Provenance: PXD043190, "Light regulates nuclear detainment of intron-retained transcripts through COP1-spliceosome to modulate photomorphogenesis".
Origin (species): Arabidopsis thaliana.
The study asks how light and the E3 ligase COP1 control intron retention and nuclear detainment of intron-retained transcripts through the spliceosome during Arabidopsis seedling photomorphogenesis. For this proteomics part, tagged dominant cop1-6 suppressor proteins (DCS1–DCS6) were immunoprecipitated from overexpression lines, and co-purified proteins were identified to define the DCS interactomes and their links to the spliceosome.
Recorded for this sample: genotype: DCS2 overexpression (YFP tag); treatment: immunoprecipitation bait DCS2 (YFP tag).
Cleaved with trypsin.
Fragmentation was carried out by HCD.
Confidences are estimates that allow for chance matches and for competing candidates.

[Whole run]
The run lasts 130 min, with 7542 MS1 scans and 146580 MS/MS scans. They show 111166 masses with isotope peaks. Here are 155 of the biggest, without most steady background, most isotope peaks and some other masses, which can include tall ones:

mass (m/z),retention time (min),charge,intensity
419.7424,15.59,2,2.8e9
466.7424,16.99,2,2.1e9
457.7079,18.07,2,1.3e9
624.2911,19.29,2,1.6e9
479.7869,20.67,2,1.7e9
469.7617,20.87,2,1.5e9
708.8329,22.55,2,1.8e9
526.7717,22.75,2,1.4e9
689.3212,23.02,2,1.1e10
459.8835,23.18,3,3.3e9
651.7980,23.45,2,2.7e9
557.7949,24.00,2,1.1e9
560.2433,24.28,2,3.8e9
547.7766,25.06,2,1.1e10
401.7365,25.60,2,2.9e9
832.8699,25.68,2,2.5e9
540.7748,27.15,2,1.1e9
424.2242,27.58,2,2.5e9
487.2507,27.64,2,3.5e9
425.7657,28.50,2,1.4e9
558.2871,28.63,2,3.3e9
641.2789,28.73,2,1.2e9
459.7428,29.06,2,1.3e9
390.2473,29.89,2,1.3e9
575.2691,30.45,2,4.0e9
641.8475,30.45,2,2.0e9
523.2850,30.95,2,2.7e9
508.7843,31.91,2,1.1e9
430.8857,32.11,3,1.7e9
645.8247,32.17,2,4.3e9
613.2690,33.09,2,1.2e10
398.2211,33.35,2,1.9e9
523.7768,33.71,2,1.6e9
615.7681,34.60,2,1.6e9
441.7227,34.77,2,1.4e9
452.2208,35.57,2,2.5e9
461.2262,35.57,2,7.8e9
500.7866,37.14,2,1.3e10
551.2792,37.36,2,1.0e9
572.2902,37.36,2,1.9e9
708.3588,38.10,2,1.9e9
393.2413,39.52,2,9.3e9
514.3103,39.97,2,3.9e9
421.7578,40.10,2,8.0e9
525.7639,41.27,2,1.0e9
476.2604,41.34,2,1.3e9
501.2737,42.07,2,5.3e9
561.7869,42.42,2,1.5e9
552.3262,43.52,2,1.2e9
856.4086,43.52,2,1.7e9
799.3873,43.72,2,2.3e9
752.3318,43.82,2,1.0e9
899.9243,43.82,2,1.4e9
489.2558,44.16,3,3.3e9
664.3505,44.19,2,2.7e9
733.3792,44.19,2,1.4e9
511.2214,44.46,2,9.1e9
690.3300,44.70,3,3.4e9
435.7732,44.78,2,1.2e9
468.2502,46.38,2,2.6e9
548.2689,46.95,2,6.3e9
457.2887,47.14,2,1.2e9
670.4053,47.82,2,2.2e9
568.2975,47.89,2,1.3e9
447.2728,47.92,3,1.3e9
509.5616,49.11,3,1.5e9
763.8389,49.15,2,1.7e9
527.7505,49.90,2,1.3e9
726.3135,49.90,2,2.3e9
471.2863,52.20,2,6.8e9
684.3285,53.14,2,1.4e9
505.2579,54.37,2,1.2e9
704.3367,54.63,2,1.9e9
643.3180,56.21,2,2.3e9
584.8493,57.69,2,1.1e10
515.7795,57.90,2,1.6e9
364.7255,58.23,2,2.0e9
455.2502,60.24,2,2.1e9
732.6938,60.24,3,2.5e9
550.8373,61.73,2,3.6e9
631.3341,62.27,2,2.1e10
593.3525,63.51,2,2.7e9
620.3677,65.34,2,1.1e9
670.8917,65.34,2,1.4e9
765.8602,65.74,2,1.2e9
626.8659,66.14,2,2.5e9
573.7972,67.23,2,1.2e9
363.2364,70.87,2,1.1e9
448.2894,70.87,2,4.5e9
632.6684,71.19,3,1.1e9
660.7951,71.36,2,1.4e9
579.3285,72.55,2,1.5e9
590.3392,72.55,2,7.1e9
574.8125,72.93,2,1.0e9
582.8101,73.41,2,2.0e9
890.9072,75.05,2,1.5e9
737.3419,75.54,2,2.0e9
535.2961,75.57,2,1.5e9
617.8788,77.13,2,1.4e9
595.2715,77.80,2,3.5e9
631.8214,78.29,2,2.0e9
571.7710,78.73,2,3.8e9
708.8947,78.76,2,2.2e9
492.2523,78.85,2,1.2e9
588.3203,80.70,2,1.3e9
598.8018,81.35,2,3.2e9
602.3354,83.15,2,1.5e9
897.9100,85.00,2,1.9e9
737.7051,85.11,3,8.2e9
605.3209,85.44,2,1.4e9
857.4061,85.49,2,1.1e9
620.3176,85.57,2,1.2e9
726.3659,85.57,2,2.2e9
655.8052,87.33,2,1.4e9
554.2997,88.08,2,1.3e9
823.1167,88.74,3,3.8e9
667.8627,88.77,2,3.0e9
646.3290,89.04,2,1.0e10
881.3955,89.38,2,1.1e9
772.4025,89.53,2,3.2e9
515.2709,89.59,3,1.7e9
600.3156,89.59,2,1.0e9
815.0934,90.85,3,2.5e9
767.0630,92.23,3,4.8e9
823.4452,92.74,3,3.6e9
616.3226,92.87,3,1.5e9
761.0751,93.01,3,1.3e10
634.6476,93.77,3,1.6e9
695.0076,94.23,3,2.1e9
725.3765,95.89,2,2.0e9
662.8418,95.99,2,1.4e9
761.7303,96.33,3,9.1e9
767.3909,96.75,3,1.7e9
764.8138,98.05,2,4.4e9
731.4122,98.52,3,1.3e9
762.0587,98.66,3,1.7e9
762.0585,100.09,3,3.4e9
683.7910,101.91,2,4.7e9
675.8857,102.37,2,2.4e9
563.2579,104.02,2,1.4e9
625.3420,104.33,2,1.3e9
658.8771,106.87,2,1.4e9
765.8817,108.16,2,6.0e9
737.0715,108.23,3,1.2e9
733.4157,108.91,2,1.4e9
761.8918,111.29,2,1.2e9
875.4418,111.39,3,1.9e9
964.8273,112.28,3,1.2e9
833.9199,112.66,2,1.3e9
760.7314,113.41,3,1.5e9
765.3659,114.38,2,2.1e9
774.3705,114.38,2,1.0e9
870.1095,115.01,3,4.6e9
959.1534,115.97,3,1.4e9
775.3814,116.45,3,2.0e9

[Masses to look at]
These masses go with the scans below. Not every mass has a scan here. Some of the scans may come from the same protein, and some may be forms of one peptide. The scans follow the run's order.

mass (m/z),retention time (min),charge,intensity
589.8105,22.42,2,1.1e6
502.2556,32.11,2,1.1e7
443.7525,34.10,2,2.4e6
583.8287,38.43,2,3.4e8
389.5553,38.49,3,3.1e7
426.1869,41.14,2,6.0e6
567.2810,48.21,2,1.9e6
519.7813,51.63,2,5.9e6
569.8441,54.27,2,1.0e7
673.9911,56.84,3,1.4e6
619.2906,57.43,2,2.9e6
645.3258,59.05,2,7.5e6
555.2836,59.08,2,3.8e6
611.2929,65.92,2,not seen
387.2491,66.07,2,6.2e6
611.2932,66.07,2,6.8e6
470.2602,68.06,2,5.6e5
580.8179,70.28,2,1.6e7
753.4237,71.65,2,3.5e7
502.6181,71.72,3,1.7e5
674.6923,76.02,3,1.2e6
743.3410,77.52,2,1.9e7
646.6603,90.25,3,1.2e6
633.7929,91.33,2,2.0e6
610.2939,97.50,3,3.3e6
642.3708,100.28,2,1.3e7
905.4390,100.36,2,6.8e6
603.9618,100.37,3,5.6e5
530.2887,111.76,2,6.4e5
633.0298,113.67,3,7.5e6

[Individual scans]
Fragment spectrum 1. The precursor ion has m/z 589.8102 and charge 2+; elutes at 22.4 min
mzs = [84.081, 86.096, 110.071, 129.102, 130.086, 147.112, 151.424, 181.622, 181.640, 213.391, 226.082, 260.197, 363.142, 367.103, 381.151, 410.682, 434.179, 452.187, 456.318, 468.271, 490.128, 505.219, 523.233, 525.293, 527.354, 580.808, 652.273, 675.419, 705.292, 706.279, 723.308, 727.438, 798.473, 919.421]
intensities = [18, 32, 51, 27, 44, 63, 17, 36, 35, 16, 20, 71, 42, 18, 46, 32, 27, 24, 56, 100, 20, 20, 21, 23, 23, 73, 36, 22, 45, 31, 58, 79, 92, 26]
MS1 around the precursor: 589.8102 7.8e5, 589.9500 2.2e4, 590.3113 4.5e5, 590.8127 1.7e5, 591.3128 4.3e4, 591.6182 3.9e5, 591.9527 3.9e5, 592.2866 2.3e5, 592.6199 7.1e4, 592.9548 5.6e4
Assignment: ENHAAEAPVLK
Chance of being right: 0.99
Explained peaks: 84.081 K-NH3 immonium; 86.096 L/I immonium; 110.071 H immonium; 129.102 y1-H2O; 130.086 y1-NH3; 147.112 y1; 226.082 b2-H2O; 260.197 y2; 363.142 b3-H2O; 381.151 b3; 410.682 b8 2+; 434.179 b4-H2O; 452.187 b4; 456.318 y4; 468.271 y9 2+; 505.219 b5-H2O; 523.233 b5; 525.293 y10 2+; 527.354 y5; 580.808 precursor-H2O 2+; 652.273 b6; 705.292 b7-H2O; 706.279 b7-NH3; 723.308 b7; 727.438 y7; 798.473 y8; 919.421 b9

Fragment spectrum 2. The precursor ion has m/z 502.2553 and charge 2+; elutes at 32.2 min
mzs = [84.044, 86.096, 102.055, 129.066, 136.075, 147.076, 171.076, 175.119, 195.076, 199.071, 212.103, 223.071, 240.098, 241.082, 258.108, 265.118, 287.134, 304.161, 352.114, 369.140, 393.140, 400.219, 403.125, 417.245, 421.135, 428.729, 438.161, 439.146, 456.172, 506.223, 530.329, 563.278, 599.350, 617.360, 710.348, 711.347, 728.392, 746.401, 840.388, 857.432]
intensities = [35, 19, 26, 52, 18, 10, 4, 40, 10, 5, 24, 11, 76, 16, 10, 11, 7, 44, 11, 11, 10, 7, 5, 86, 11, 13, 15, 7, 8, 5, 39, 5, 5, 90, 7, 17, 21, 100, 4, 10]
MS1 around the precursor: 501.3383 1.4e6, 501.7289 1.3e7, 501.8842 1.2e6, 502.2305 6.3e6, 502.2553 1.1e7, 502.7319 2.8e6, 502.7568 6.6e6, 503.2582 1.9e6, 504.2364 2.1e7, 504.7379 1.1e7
Assignment: EQESLLER
Chance of being right: 0.99
Explained peaks: 84.044 E-H2O immonium; 86.096 L/I immonium; 102.055 a1; 175.119 y1; 240.098 b2-H2O; 241.082 b2-NH3; 258.108 b2; 287.134 y2-NH3; 304.161 y2; 369.140 b3-H2O; 400.219 y3-NH3; 417.245 y3; 428.729 y7-H2O 2+; 456.172 b4-H2O; 530.329 y4; 599.350 y5-H2O; 617.360 y5; 728.392 y6-H2O; 746.401 y6; 857.432 y7-NH3

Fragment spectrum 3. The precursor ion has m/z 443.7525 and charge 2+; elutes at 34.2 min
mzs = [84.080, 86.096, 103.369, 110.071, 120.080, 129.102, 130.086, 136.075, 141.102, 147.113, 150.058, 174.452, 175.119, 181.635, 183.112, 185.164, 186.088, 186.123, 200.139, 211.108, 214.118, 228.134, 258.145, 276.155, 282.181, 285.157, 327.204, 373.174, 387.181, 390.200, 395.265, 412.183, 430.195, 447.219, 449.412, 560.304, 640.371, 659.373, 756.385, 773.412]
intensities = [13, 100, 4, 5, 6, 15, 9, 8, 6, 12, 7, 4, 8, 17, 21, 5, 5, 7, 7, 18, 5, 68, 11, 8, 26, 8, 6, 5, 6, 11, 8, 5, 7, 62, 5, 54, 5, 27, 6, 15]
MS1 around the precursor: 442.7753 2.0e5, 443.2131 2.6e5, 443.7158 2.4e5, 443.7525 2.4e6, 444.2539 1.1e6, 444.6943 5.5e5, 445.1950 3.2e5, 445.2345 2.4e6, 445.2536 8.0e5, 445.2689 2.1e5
Assignment: LNVLGNEK
Chance of being right: 0.99
Explained peaks: 84.080 K-NH3 immonium; 86.096 L/I immonium; 129.102 y1-H2O; 130.086 y1-NH3; 147.113 y1; 186.123 internal NV-CO; 200.139 a2; 211.108 b2-NH3; 214.118 internal NV; 228.134 b2; 258.145 y2-H2O; 276.155 y2; 285.157 internal LGN; 327.204 b3; 373.174 y3-NH3; 390.200 y3; 430.195 y4-NH3; 447.219 y4; 560.304 y5; 659.373 y6; 756.385 y7-NH3; 773.412 y7

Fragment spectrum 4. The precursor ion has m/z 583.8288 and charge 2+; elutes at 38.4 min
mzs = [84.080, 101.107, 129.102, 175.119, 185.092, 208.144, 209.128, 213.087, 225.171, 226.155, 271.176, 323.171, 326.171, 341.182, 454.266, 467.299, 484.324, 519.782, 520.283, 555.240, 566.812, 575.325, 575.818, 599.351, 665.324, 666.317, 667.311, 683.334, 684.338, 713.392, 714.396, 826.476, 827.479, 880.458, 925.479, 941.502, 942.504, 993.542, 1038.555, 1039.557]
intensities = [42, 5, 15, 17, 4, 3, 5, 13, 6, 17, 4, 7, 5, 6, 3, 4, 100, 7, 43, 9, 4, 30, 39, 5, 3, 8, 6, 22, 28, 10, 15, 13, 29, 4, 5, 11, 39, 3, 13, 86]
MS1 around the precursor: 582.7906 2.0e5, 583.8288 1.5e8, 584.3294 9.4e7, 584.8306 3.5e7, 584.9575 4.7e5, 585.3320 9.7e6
Assignment: KPDLNDPVLR
Chance of being right: 0.99
Explained peaks: 84.080 K-NH3 immonium; 101.107 a1; 175.119 y1; 185.092 internal PD-CO; 208.144 b2-H2O; 209.128 b2-NH3; 213.087 internal PD; 226.155 b2; 271.176 y2-NH3; 323.171 b3-H2O; 326.171 internal PDL; 341.182 b3; 454.266 b4; 467.299 y4-NH3; 484.324 y4; 519.782 y9 2+; 555.240 internal PDLND; 599.351 y5; 665.324 b6-H2O; 683.334 b6; 713.392 y6; 826.476 y7; 941.502 y8; 1038.555 y9

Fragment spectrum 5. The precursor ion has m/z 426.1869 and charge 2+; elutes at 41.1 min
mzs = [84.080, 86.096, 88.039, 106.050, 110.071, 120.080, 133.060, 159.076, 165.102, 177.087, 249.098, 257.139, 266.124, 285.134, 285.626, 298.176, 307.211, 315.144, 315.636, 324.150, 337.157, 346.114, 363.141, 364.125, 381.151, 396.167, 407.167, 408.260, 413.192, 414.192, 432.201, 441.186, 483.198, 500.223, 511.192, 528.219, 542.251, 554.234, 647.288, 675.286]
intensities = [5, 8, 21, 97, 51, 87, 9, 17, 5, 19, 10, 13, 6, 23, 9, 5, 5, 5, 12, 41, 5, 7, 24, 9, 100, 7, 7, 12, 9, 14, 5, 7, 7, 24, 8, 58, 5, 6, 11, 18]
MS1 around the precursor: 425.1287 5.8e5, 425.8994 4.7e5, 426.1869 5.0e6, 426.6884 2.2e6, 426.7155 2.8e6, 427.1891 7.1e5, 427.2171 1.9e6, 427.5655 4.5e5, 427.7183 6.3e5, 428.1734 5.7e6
Assignment: DQHFFAS
Chance of being right: 0.90
Explained peaks: 88.039 a1; 106.050 y1; 110.071 H immonium; 120.080 F immonium; 159.076 y2-H2O; 177.087 y2; 257.139 internal HF-CO; 266.124 internal QH; 285.134 internal HF; 363.141 b3-H2O; 364.125 b3-NH3; 381.151 b3; 413.192 internal QHF; 432.201 internal HFF; 500.223 a4; 511.192 b4-NH3; 528.219 b4; 647.288 a5; 675.286 b5

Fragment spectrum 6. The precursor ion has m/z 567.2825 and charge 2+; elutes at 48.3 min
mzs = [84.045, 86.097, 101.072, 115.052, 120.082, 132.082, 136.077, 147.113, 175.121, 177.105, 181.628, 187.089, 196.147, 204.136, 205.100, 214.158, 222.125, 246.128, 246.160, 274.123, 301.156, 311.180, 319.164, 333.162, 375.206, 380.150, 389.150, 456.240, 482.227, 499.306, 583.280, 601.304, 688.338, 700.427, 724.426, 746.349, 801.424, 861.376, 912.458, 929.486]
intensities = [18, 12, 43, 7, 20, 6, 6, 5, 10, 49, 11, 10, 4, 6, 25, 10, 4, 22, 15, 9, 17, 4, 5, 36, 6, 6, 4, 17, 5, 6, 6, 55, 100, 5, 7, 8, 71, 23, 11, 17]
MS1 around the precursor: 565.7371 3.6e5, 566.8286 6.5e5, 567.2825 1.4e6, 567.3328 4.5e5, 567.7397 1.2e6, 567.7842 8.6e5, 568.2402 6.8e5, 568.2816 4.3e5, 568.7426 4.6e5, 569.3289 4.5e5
Assignment: GFQISPEEAR
Chance of being right: 0.99
Explained peaks: 84.045 E-H2O immonium; 86.097 L/I immonium; 101.072 Q immonium; 120.082 F immonium; 175.121 y1; 177.105 a2; 187.089 b2-H2O; 205.100 b2; 246.160 y2; 301.156 y5 2+; 333.162 b3; 375.206 y3; 456.240 y8-H2O 2+; 601.304 y5; 688.338 y6; 801.424 y7; 912.458 y8-NH3; 929.486 y8

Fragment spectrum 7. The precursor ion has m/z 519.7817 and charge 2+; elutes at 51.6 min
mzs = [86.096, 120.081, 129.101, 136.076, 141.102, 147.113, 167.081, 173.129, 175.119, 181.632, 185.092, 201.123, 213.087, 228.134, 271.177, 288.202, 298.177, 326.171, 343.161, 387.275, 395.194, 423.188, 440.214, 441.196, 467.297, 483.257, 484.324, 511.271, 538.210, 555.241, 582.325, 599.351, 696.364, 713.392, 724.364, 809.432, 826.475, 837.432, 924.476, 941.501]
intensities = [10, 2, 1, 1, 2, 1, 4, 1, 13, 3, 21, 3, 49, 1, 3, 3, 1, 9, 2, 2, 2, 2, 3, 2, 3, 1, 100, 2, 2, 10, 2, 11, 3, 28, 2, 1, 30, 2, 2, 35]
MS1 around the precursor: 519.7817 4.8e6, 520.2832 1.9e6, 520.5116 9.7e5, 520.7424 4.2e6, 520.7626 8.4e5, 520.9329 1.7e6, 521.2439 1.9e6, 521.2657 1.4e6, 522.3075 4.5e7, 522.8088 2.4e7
Relative to scan 4, the neutral mass is about 128.09 Da lighter. Shared peaks include that scan's y1, y4, y5, y6, y7 and y8. Moved by the same mass: that scan's b3 to 213.087 (b2 here), b4 to 326.171 (b3 here), b6 to 555.241 (b5 here).
Assignment: PDLNDPVLR
Chance of being right: 0.99
Explained peaks: 86.096 L/I immonium; 175.119 y1; 185.092 a2; 213.087 b2; 228.134 internal LN; 271.177 y2-NH3; 288.202 y2; 298.177 a3; 326.171 b3; 343.161 internal DLN; 387.275 y3; 423.188 b4-NH3; 440.214 b4; 467.297 y4-NH3; 484.324 y4; 511.271 precursor-NH3 2+; 538.210 b5-NH3; 555.241 b5; 582.325 y5-NH3; 599.351 y5; 696.364 y6-NH3; 713.392 y6; 826.475 y7; 924.476 y8-NH3; 941.501 y8

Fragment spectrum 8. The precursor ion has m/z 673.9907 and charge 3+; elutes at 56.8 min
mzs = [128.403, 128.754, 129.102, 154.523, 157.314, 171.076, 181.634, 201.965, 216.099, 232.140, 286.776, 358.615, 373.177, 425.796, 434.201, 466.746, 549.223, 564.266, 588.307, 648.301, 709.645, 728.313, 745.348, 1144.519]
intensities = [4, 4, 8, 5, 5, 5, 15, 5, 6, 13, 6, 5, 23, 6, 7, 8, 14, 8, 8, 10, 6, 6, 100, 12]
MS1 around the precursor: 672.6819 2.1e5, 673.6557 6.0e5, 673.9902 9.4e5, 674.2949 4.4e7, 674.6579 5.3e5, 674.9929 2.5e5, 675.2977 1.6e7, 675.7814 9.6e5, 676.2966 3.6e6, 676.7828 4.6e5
Assignment: NTKPPSFSDSTIPVDSDGR
Chance of being right: 0.90
Explained peaks: 216.099 b2; 232.140 y2; 373.177 y7 2+; 434.201 y4; 549.223 y5; 648.301 y6; 728.313 y7-NH3; 745.348 y7; 1144.519 b11-H2O

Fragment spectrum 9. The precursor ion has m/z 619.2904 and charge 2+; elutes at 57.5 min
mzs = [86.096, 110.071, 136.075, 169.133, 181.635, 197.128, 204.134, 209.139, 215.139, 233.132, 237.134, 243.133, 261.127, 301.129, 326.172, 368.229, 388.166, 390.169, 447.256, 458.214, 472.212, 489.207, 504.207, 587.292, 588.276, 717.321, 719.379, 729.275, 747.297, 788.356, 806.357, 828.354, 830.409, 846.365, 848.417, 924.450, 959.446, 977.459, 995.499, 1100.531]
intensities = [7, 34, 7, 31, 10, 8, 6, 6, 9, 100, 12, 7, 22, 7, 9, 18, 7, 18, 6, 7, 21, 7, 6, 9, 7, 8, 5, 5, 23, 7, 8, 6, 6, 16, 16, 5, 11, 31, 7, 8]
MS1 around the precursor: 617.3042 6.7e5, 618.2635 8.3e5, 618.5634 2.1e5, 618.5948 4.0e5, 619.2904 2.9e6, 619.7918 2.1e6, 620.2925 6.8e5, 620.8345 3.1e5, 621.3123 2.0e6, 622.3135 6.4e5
Assignment: M[+15.9949]IEETSYHVL
Chance of being right: 0.99
Explained peaks: 86.096 L/I immonium; 110.071 H immonium; 136.075 Y immonium; 197.128 b2-CH4SO; 209.139 internal HV-CO; 215.139 internal IE-CO; 233.132 a2; 237.134 internal HV; 243.133 internal IE; 261.127 b2; 301.129 internal YH; 326.172 b3-CH4SO; 368.229 y3; 390.169 b3; 489.207 internal TSYH; 504.207 b8 2+; 587.292 precursor-CH4SO 2+; 719.379 y6; 806.357 b7-CH4SO; 830.409 y7-H2O; 848.417 y7; 959.446 y8-H2O; 977.459 y8

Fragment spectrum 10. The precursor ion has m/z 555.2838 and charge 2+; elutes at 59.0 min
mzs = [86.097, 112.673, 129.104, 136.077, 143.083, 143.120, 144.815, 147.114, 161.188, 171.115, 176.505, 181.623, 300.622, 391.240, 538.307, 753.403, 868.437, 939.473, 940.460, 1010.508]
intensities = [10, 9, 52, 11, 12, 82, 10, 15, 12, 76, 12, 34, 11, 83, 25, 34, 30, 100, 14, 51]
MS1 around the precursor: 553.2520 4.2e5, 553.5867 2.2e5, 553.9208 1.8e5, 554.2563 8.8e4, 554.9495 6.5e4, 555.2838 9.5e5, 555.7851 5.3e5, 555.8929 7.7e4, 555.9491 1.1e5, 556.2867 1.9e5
Assignment: VAADSQFPFK
Chance of being right: 0.99
Explained peaks: 129.104 y1-H2O; 143.083 internal AA; 143.120 a2; 147.114 y1; 171.115 b2; 391.240 y3; 538.307 y4; 753.403 y6; 868.437 y7; 939.473 y8; 1010.508 y9

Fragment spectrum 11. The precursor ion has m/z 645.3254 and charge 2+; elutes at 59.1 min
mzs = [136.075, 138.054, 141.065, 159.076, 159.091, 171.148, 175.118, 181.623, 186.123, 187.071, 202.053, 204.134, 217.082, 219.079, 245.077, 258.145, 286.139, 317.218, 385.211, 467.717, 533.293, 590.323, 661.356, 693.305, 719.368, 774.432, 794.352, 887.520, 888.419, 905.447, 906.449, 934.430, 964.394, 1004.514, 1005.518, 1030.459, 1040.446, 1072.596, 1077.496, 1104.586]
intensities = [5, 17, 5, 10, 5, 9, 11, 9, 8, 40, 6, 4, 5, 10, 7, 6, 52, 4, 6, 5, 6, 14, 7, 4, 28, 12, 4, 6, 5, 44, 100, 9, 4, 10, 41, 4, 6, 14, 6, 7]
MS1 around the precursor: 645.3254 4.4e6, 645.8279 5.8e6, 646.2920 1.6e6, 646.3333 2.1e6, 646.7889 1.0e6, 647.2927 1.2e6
Assignment: GEVVWENSTLR
Chance of being right: 0.99
Explained peaks: 159.076 a2; 159.091 W immonium; 175.118 y1; 187.071 b2; 258.145 a3; 286.139 b3; 385.211 b4; 590.323 y5; 719.368 y6; 888.419 y7-NH3; 905.447 y7; 1004.514 y8

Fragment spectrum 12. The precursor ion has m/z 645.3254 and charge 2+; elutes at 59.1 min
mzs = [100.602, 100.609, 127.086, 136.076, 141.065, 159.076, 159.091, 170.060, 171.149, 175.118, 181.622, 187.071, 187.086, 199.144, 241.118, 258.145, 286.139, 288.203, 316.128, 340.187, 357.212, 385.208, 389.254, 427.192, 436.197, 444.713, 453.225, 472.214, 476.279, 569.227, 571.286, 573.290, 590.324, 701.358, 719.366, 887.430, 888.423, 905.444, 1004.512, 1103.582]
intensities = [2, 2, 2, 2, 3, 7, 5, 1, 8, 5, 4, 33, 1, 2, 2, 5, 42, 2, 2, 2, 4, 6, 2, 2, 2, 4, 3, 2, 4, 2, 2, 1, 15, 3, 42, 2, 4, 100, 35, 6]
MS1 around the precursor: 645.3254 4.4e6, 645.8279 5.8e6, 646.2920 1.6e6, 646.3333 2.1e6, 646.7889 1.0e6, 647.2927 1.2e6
The same precursor as scan 11 and at about the same time. The peaks in common include scan 11's b2, b3, b4, y1, y5, y6, y7 and y8.
Assignment: GEVVWENSTLR
Chance of being right: 0.99
Explained peaks: 159.076 a2; 159.091 W immonium; 171.149 internal VV-CO; 175.118 y1; 187.071 b2; 199.144 internal VV; 258.145 a3; 286.139 b3; 288.203 y2; 316.128 internal WE; 357.212 a4; 385.208 b4; 389.254 y3; 444.713 y7-NH3 2+; 453.225 y7 2+; 476.279 y4; 571.286 b5; 590.324 y5; 701.358 y6-H2O; 719.366 y6; 887.430 y7-H2O; 888.423 y7-NH3; 905.444 y7; 1004.512 y8; 1103.582 y9

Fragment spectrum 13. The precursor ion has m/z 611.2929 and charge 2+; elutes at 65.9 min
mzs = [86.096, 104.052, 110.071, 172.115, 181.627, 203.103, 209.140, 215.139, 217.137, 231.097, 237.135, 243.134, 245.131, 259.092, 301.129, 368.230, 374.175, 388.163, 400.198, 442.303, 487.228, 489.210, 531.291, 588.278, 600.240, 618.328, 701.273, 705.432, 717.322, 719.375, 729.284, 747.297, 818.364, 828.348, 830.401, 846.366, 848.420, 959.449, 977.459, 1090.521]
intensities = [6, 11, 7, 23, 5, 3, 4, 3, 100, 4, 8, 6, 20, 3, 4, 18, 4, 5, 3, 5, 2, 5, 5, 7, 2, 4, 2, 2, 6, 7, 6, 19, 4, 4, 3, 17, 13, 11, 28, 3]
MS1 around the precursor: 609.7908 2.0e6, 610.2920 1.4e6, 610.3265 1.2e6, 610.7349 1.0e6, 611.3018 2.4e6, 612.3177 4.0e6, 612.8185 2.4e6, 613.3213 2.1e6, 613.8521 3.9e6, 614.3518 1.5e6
Against scan 9, the neutral mass is about 15.99 Da lighter. Shared peaks include scan 9's y3, y6, y7 and y8. Shifted by that mass: that scan's b2 to 245.131, b3 to 374.175.
Assignment: MIEETSYHVL
Chance of being right: 0.99
Explained peaks: 86.096 L/I immonium; 104.052 M immonium; 110.071 H immonium; 203.103 internal ET-CO; 209.140 internal HV-CO; 215.139 internal IE-CO; 217.137 a2; 231.097 internal ET; 237.135 internal HV; 243.134 internal IE; 245.131 b2; 259.092 internal EE; 301.129 internal YH; 368.230 y3; 374.175 b3; 388.163 internal SYH; 400.198 internal YHV; 487.228 internal SYHV; 489.210 internal TSYH; 531.291 y4; 618.328 y5; 719.375 y6; 830.401 y7-H2O; 848.420 y7; 959.449 y8-H2O; 977.459 y8

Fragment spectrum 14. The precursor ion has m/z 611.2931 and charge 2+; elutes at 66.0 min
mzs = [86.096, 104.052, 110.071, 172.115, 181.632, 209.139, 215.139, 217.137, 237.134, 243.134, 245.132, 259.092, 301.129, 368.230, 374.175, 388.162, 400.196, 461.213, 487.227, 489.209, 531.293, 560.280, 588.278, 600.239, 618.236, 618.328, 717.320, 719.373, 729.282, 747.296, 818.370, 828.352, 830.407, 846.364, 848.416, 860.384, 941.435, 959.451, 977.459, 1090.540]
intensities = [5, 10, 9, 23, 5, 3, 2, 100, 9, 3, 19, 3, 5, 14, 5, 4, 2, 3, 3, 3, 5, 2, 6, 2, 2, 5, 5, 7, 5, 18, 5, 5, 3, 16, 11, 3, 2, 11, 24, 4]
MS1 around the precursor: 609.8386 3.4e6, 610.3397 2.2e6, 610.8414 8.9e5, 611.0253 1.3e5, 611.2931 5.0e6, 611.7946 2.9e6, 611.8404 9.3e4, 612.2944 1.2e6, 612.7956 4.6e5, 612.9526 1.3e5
The same precursor as scan 13 and at about the same time. Recurring here: scan 13's b2, b3, y3, y4, y5, y6, y7 and y8.
Assignment: MIEETSYHVL
Chance of being right: 0.99
Explained peaks: 86.096 L/I immonium; 104.052 M immonium; 110.071 H immonium; 209.139 internal HV-CO; 215.139 internal IE-CO; 217.137 a2; 237.134 internal HV; 243.134 internal IE; 245.132 b2; 259.092 internal EE; 301.129 internal YH; 368.230 y3; 374.175 b3; 388.162 internal SYH; 400.196 internal YHV; 487.227 internal SYHV; 489.209 internal TSYH; 531.293 y4; 618.328 y5; 719.373 y6; 830.407 y7-H2O; 848.416 y7; 959.451 y8-H2O; 977.459 y8; 1090.540 y9

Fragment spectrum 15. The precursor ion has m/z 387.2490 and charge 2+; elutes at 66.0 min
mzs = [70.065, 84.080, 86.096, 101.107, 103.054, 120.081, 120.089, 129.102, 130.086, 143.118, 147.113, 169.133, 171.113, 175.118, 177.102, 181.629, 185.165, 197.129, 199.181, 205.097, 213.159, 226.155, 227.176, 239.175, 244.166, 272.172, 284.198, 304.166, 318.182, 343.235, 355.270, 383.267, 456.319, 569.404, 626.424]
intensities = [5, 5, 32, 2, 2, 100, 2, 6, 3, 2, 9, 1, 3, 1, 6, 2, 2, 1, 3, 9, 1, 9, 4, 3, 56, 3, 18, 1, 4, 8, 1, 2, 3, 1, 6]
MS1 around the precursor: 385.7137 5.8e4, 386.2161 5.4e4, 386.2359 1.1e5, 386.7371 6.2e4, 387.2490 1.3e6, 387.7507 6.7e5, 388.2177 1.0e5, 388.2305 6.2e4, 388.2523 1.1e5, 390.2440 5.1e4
Assignment: FGLIVPK
Chance of being right: 0.99
Explained peaks: 70.065 P immonium; 84.080 K-NH3 immonium; 86.096 L/I immonium; 101.107 K immonium; 120.081 F immonium; 129.102 y1-H2O; 130.086 y1-NH3; 143.118 internal GL-CO; 147.113 y1; 169.133 internal VP-CO; 171.113 internal GL; 177.102 a2; 185.165 internal IV-CO; 197.129 internal VP; 199.181 internal LI-CO; 205.097 b2; 213.159 internal IV; 226.155 y2-H2O; 227.176 internal LI; 244.166 y2; 284.198 internal GLI; 318.182 b3; 343.235 y3; 383.267 internal GLIV; 456.319 y4; 569.404 y5; 626.424 y6

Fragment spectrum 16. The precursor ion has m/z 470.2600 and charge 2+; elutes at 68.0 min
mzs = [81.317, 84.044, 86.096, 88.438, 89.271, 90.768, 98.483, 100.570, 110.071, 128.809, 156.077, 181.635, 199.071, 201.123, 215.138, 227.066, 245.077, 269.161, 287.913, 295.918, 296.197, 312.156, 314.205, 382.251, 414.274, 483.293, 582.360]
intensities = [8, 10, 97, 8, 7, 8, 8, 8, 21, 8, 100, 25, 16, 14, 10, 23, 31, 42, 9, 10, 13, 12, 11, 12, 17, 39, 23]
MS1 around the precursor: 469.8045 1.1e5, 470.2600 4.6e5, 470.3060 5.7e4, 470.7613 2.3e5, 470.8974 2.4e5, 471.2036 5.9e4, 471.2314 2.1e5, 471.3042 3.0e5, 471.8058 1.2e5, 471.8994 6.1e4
Assignment: EDIVTIIH
Chance of being right: 0.99
Explained peaks: 84.044 E-H2O immonium; 86.096 L/I immonium; 110.071 H immonium; 156.077 y1; 201.123 internal VT; 215.138 internal TI; 227.066 b2-H2O; 245.077 b2; 269.161 y2; 296.197 internal IVT-H2O; 314.205 internal IVT; 483.293 y4; 582.360 y5

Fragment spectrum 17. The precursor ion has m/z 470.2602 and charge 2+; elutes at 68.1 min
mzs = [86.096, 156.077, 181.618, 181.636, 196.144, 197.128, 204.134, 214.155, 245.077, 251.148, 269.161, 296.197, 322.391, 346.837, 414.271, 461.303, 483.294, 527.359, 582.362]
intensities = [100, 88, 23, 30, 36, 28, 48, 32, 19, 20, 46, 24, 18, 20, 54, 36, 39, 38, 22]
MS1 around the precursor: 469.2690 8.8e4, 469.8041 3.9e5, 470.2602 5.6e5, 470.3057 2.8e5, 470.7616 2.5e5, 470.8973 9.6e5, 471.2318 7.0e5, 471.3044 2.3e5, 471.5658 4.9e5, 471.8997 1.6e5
Same precursor as scan 16 and at about the same time. Shared peaks include scan 16's b2, y1, y2, y4 and y5.
Assignment: EDIVTIIH
Chance of being right: 0.99
Explained peaks: 86.096 L/I immonium; 156.077 y1; 245.077 b2; 251.148 y2-H2O; 269.161 y2; 483.294 y4; 582.362 y5

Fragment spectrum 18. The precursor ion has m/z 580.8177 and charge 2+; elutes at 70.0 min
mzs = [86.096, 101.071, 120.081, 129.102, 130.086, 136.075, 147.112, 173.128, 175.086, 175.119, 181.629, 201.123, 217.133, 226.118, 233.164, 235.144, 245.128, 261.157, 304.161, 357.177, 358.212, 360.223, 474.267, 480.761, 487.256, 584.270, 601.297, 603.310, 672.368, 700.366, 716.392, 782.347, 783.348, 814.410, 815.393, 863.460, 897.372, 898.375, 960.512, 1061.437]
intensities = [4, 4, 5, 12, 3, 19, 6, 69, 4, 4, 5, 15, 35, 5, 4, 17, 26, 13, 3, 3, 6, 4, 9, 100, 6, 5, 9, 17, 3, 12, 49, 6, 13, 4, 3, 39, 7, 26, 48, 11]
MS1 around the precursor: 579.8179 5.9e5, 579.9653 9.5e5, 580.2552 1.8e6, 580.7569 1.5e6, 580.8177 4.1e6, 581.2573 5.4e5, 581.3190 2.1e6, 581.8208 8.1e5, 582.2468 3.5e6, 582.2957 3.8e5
Assignment: TVPFLENVNK
Chance of being right: 0.99
Explained peaks: 86.096 L/I immonium; 120.081 F immonium; 129.102 y1-H2O; 130.086 y1-NH3; 147.112 y1; 173.128 a2; 201.123 b2; 217.133 internal PF-CO; 245.128 internal PF; 261.157 y2; 357.177 internal LEN; 358.212 internal PFL; 360.223 y3; 474.267 y4; 480.761 y8 2+; 487.256 internal PFLE; 601.297 internal PFLEN; 603.310 y5; 700.366 internal PFLENV; 716.392 y6; 863.460 y7; 960.512 y8

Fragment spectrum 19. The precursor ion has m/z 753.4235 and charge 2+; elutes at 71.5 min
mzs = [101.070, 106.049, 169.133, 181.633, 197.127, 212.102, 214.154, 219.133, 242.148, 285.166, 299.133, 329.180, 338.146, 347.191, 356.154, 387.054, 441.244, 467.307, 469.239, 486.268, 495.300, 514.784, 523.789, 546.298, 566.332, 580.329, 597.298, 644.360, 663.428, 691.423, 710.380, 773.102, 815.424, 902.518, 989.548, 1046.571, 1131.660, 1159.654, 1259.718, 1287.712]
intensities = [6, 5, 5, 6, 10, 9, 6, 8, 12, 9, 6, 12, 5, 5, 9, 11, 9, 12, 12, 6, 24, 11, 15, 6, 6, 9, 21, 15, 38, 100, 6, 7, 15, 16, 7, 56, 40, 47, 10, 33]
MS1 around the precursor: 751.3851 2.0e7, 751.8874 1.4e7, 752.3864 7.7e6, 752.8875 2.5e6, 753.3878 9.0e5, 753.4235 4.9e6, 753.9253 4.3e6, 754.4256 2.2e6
Assignment: AGRPIPVPNSGIQIS
Chance of being right: 0.99
Explained peaks: 101.070 a2; 106.049 y1; 169.133 internal PV-CO; 197.127 internal PV; 212.102 internal PN; 214.154 internal IQ-CO; 219.133 y2; 242.148 internal IQ; 285.166 b3; 299.133 internal PNS; 329.180 y3-H2O; 347.191 y3; 356.154 internal PNSG; 467.307 a5; 469.239 internal PNSGI; 495.300 b5; 514.784 b11-H2O 2+; 523.789 b11 2+; 580.329 b12 2+; 597.298 internal PNSGIQ; 644.360 b13 2+; 663.428 a7; 691.423 b7; 815.424 y8; 902.518 b9; 989.548 b10; 1046.571 b11; 1131.660 a12; 1159.654 b12; 1259.718 a13; 1287.712 b13

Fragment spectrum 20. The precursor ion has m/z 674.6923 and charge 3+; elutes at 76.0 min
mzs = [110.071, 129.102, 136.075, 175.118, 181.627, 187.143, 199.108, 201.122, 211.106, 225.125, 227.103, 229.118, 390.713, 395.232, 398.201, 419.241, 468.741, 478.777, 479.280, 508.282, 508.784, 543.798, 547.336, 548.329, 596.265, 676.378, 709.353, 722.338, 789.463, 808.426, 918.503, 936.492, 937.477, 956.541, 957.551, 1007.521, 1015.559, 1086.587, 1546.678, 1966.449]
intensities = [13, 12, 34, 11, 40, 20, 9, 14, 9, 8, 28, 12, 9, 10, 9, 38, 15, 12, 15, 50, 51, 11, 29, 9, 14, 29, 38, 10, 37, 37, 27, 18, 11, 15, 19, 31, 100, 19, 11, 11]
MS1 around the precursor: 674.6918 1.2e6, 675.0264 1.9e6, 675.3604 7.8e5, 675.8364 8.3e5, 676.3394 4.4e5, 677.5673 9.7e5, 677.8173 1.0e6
Assignment: TLDHELVQAPELEKPFR
Chance of being right: 0.99
Explained peaks: 110.071 H immonium; 175.118 y1; 187.143 a2; 199.108 internal PE-CO; 201.122 internal LD-CO; 227.103 internal PE; 229.118 internal LD; 395.232 y6 2+; 419.241 y3; 468.741 b8 2+; 508.282 y8 2+; 508.784 y8 2+ M+1; 543.798 y9 2+; 547.336 y4; 596.265 b5; 676.378 y5; 709.353 b6; 789.463 y6; 808.426 b7; 918.503 y7; 936.492 b8; 1007.521 b9; 1015.559 y8; 1086.587 y9

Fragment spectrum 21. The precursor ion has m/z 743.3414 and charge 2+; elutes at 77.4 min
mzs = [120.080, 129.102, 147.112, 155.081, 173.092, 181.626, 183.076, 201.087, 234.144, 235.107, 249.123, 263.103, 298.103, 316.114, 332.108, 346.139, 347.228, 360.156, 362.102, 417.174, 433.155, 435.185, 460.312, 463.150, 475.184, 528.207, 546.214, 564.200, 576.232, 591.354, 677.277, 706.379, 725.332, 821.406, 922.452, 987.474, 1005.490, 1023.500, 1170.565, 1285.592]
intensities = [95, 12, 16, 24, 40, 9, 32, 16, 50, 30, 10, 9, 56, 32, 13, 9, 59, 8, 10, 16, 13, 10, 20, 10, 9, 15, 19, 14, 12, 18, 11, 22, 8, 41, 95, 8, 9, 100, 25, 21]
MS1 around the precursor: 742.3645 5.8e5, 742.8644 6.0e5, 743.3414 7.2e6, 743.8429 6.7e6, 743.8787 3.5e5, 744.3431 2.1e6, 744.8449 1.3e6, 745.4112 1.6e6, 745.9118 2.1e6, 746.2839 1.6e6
Assignment: EADFTTDDMILSK
Chance of being right: 0.99
Explained peaks: 120.080 F immonium; 129.102 y1-H2O; 147.112 y1; 173.092 a2; 183.076 b2-H2O; 201.087 b2; 234.144 y2; 235.107 internal DF-CO; 249.123 internal FT; 263.103 internal DF; 298.103 b3-H2O; 316.114 b3; 332.108 internal TDD; 347.228 y3; 360.156 internal DMI; 362.102 internal DDM; 433.155 internal TTDD; 435.185 internal ADFT; 460.312 y4; 463.150 internal TDDM; 475.184 internal DDMI; 546.214 b5-H2O; 591.354 y5; 706.379 y6; 821.406 y7; 922.452 y8; 1005.490 y9-H2O; 1023.500 y9; 1170.565 y10; 1285.592 y11

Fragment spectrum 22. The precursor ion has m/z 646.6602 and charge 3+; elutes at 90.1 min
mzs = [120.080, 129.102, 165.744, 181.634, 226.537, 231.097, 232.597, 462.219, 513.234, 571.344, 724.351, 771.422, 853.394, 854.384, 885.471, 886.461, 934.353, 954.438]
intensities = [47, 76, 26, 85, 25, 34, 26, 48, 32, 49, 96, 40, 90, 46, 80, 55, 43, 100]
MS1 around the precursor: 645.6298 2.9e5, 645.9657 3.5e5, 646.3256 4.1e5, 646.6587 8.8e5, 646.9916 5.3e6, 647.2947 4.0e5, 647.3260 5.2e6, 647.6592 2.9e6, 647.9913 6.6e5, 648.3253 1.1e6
Assignment: KTLDIAENVTEYVDEAK
Chance of being right: 0.90
Explained peaks: 129.102 y1-H2O; 231.097 internal TE; 462.219 y4; 571.344 b5; 724.351 y6; 771.422 b7; 853.394 y7; 885.471 b8; 954.438 y8

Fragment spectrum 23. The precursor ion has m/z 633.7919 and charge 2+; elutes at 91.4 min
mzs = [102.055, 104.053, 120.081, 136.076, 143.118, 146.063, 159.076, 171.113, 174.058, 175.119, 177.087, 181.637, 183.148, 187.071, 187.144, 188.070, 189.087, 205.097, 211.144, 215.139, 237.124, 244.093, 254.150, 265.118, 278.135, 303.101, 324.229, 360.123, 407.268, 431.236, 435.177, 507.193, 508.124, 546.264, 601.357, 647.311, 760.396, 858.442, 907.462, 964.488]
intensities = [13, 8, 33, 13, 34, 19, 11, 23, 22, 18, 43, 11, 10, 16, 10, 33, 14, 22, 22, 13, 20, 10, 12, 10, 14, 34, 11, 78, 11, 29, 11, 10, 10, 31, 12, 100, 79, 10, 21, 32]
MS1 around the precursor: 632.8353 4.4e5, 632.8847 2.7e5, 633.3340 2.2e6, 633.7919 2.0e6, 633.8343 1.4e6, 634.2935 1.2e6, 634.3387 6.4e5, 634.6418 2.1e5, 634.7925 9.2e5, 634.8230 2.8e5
Assignment: [+42.0106]-MEGFLTDQQR
Chance of being right: 0.99
Explained peaks: 102.055 E immonium; 104.053 M immonium; 120.081 F immonium; 146.063 a1; 159.076 internal EG-CO; 174.058 b1; 175.119 y1; 187.071 internal EG; 187.144 internal LT-CO; 205.097 internal GF; 215.139 internal LT; 244.093 internal DQ; 303.101 b2; 360.123 b3; 431.236 y3; 507.193 b4; 546.264 y4; 647.311 y5; 760.396 y6; 907.462 y7; 964.488 y8

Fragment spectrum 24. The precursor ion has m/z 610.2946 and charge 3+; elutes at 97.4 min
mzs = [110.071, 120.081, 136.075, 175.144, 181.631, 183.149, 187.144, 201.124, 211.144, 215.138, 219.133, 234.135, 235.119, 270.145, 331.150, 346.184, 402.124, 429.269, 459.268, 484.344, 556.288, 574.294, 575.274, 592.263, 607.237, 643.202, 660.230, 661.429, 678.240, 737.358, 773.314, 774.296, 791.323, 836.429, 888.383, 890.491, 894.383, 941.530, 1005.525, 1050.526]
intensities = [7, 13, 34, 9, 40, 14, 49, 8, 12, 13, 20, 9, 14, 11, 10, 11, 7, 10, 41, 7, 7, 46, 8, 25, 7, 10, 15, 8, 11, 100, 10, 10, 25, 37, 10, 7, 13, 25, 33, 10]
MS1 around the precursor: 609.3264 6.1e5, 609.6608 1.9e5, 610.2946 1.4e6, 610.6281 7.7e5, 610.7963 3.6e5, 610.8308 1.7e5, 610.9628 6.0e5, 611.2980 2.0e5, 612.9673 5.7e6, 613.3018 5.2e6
Assignment: SSLSAEGFDVVYDINGR
Chance of being right: 0.99
Explained peaks: 120.081 F immonium; 136.075 Y immonium; 201.124 internal SL; 270.145 b3-H2O; 346.184 y3; 459.268 y4; 556.288 y5-H2O; 574.294 y5; 575.274 b6; 737.358 y6; 836.429 y7; 894.383 b9; 1050.526 y9

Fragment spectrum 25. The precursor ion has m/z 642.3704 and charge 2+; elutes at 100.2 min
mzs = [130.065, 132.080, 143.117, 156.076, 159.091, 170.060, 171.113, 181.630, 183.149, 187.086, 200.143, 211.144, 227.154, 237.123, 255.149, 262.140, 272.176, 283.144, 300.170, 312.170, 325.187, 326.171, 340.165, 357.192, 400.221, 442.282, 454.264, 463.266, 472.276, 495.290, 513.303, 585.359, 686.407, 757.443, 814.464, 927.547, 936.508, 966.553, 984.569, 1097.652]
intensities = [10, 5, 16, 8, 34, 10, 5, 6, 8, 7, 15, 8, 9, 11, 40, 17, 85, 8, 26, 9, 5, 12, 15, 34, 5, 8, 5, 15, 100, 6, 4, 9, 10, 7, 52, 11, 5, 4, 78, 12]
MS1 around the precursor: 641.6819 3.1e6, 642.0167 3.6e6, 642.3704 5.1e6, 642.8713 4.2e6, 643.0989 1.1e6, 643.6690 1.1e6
Assignment: WLGIGATLPIDK
Chance of being right: 0.99
Explained peaks: 143.117 internal LG-CO; 159.091 W immonium; 171.113 internal LG; 183.149 internal LP-CO; 211.144 internal LP; 262.140 y2; 272.176 a2; 300.170 b2; 326.171 internal PID; 357.192 b3; 454.264 y4-H2O; 472.276 y4; 585.359 y5; 686.407 y6; 757.443 y7; 814.464 y8; 927.547 y9; 966.553 y10-H2O; 984.569 y10; 1097.652 y11

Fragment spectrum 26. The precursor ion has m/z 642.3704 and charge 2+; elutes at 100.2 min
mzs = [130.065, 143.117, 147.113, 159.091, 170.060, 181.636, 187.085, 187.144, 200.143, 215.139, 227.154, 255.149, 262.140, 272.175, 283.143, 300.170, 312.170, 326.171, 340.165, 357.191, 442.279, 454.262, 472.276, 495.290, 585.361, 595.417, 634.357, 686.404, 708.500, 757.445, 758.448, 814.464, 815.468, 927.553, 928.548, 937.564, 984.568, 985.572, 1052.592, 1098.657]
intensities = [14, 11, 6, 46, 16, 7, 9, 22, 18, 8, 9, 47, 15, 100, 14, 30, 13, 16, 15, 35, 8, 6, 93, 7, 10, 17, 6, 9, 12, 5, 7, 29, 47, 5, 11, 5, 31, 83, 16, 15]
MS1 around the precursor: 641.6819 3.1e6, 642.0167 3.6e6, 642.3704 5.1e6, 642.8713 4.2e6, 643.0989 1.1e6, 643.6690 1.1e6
Same precursor as scan 25 and at about the same time. The peaks in common include that scan's y2, y4, y5, y6, y7, y8, y9 and y10.
Assignment: WLGIGATLPIDK
Chance of being right: 0.99
Explained peaks: 147.113 y1; 159.091 W immonium; 187.144 internal TL-CO; 215.139 internal TL; 262.140 y2; 272.175 a2; 300.170 b2; 326.171 internal PID; 357.191 b3; 454.262 y4-H2O; 472.276 y4; 585.361 y5; 686.404 y6; 757.445 y7; 814.464 y8; 927.553 y9; 984.568 y10

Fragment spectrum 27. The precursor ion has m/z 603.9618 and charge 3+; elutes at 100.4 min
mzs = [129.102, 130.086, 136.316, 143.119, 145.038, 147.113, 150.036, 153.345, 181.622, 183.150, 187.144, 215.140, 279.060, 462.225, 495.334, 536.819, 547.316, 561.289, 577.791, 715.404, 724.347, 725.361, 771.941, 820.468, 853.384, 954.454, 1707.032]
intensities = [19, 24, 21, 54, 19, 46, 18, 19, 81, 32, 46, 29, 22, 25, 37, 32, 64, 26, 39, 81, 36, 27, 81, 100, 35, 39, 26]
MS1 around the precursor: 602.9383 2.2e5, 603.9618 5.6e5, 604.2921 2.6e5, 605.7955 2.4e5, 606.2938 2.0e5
Against scan 22, this peptide measures about 128.10 Da lighter. The peaks in common include scan 22's y4, y6, y7 and y8.
Assignment: TLDIAENVTEYVDEAK
Chance of being right: 0.90
Explained peaks: 129.102 y1-H2O; 130.086 y1-NH3; 147.113 y1; 187.144 a2; 215.140 b2; 462.225 y4; 561.289 y5; 724.347 y6; 853.384 y7; 954.454 y8

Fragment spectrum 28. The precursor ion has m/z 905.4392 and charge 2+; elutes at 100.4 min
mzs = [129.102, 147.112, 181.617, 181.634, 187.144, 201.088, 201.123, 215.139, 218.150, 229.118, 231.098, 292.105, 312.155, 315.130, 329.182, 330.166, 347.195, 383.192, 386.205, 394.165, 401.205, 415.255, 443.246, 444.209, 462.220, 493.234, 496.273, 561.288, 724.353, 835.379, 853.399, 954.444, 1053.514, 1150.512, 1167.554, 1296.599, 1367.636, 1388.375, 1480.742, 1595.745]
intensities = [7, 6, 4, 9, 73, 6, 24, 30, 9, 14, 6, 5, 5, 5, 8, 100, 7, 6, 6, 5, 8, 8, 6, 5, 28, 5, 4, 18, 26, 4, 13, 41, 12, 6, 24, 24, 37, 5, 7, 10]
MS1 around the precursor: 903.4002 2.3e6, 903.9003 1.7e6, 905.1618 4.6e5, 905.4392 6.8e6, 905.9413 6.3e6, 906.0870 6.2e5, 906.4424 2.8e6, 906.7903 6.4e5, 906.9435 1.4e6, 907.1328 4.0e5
Same neutral mass as scan 27, at another charge and at about the same time. Shared peaks include that scan's b2, y1, y4, y5, y6, y7 and y8.
Assignment: TLDIAENVTEYVDEAK
Chance of being right: 0.99
Explained peaks: 129.102 y1-H2O; 147.112 y1; 187.144 a2; 201.088 internal AE; 201.123 y2-NH3; 215.139 b2; 218.150 y2; 229.118 internal LD; 231.098 internal TE; 312.155 b3-H2O; 315.130 internal AEN; 329.182 y3-H2O; 330.166 b3; 347.195 y3; 415.255 a4; 443.246 b4; 444.209 y4-H2O; 462.220 y4; 493.234 internal VTEY; 496.273 b5-H2O; 561.288 y5; 724.353 y6; 835.379 y7-H2O; 853.399 y7; 954.444 y8; 1053.514 y9; 1167.554 y10; 1296.599 y11; 1367.636 y12; 1595.745 y14

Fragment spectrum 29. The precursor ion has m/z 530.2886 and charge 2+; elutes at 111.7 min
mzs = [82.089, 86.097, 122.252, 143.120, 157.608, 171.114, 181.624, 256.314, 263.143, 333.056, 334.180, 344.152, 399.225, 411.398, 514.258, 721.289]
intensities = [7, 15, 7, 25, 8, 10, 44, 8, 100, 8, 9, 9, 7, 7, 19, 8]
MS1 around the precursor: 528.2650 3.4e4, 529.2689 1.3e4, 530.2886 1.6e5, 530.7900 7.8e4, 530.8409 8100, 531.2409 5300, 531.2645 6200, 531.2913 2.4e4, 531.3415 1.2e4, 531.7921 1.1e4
Assignment: AVIDDVLAPF
Chance of being right: 0.99
Explained peaks: 86.097 L/I immonium; 143.120 a2; 171.114 b2; 263.143 y2; 334.180 y3; 399.225 b4; 514.258 b5

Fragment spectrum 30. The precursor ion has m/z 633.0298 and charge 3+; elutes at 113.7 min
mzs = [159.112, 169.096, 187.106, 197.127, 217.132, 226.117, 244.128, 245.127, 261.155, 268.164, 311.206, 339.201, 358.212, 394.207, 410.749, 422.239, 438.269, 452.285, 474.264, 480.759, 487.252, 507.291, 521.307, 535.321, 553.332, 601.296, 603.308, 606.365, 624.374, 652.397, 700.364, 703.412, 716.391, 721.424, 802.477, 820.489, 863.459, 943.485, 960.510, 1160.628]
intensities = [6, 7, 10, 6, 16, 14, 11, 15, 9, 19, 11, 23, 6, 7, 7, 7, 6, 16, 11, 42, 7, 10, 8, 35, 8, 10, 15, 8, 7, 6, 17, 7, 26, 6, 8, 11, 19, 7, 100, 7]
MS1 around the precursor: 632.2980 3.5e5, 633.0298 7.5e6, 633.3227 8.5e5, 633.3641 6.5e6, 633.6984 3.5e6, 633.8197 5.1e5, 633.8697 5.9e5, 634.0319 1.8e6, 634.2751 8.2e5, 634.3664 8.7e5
Compared with scan 18, this peptide measures about 736.45 Da heavier. Recurring here: that scan's y2, y4, y5, y6, y7, y8 and y8 2+.
Assignment: VSVPAGLLTVPFLENVNK
Chance of being right: 0.99
Explained peaks: 159.112 a2; 169.096 b2-H2O; 187.106 b2; 197.127 internal VP; 217.132 internal PF-CO; 226.117 internal PAG; 244.128 y2-NH3; 245.127 internal PF; 261.155 y2; 268.164 b3-H2O; 339.201 internal PAGL; 358.212 internal PFL; 452.285 internal PAGLL; 474.264 y4; 480.759 y8 2+; 487.252 internal PFLE; 553.332 internal PAGLLT; 601.296 internal PFLEN; 603.308 y5; 624.374 b7; 700.364 internal PFLENV; 716.391 y6; 820.489 b9-H2O; 863.459 y7; 943.485 y8-NH3; 960.510 y8; 1160.628 y10

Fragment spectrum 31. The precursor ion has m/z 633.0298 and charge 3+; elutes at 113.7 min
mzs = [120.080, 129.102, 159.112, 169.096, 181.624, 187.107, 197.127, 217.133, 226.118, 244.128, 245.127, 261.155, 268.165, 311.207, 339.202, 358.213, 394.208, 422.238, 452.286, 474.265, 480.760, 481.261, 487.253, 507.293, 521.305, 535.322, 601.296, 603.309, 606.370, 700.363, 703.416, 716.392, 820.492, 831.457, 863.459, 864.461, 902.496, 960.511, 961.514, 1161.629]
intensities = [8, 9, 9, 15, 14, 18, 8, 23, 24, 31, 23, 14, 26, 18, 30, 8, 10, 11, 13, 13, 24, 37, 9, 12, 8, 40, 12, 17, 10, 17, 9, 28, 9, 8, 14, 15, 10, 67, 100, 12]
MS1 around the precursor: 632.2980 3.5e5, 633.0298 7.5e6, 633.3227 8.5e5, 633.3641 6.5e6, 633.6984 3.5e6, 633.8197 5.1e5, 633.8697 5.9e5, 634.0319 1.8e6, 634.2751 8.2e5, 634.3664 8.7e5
Same precursor as scan 30 and at about the same time. Recurring here: that scan's b2, y2, y4, y5, y6, y7, y8 and y8 2+.
Assignment: VSVPAGLLTVPFLENVNK
Chance of being right: 0.90
Explained peaks: 120.080 F immonium; 129.102 y1-H2O; 159.112 a2; 169.096 b2-H2O; 187.107 b2; 226.118 internal PAG; 244.128 y2-NH3; 261.155 y2; 268.165 b3-H2O; 339.202 internal PAGL; 358.213 internal PFL; 452.286 internal PAGLL; 474.265 y4; 480.760 y8 2+; 487.253 internal PFLE; 601.296 internal PFLEN; 603.309 y5; 700.363 internal PFLENV; 716.392 y6; 820.492 b9-H2O; 863.459 y7; 864.461 y7 M+1; 960.511 y8

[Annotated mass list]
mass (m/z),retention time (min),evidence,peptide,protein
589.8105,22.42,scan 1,ENHAAEAPVLK,MRF3
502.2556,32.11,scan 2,EQESLLER,At3g28290
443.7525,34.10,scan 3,LNVLGNEK,CSP41B
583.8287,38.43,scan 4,KPDLNDPVLR,petD
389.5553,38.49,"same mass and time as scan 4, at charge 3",KPDLNDPVLR,petD
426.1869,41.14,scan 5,DQHFFAS,CSP41B
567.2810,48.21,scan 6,GFQISPEEAR,CRC (or a close relative)
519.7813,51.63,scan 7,PDLNDPVLR,petD
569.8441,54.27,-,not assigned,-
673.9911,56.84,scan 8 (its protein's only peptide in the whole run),NTKPPSFSDSTIPVDSDGR,NRT2.7 (rests on one peptide)
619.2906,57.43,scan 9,M[+15.9949]IEETSYHVL,At3g28290
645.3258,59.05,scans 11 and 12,GEVVWENSTLR,At3g28290
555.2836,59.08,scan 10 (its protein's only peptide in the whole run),VAADSQFPFK,RER2 (rests on one peptide)
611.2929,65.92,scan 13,MIEETSYHVL,At3g28290
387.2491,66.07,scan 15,FGLIVPK,MRF3
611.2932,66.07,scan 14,MIEETSYHVL,At3g28290
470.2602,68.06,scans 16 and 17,EDIVTIIH,MRF3
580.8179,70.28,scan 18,TVPFLENVNK,petD
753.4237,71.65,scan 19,AGRPIPVPNSGIQIS,CSP41B
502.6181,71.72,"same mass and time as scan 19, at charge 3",AGRPIPVPNSGIQIS,CSP41B
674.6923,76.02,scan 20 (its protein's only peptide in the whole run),TLDHELVQAPELEKPFR,GALAK (rests on one peptide)
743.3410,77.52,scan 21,EADFTTDDMILSK,CSP41B
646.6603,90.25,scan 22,KTLDIAENVTEYVDEAK,At3g28290
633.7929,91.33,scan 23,[+42.0106]-MEGFLTDQQR,MRF3
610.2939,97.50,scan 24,SSLSAEGFDVVYDINGR,CSP41B
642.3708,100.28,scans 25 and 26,WLGIGATLPIDK,petD
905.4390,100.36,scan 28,TLDIAENVTEYVDEAK,At3g28290
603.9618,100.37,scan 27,TLDIAENVTEYVDEAK,At3g28290
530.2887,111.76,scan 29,AVIDDVLAPF,MRF3
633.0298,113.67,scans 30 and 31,VSVPAGLLTVPFLENVNK,petD

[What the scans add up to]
- Scans 1, 15, 16, 17, 23 and 29: 5 peptides of MA3 DOMAIN-CONTAINING TRANSLATION REGULATORY FACTOR 3 (MRF3, Q8W4Q4). These scans cover residues 1-10, 327-337, 378-384, 417-424 and 519-528 of its 702 residues.
- Scans 2, 9, 11, 12, 13, 14, 22, 27 and 28: 5 peptides of UPF0496 protein At3g28290 (At3g28290, P0DI78). These scans cover residues 85-95, 107-123, 183-190 and 368-377 of its 385 residues.
- Scans 3, 5, 19, 21 and 24: 5 peptides of Chloroplast stem-loop binding protein of 41 kDa b, chloroplastic (CSP41B, Q9SA52). These scans cover residues 124-140, 231-245, 258-265, 319-325 and 361-373 of its 378 residues.
- Scans 4, 7, 18, 25, 26, 30 and 31: 5 peptides of Cytochrome b6-f complex subunit 4 (petD, P56774). These scans cover residues 6-15, 102-119 and 142-153 of its 160 residues.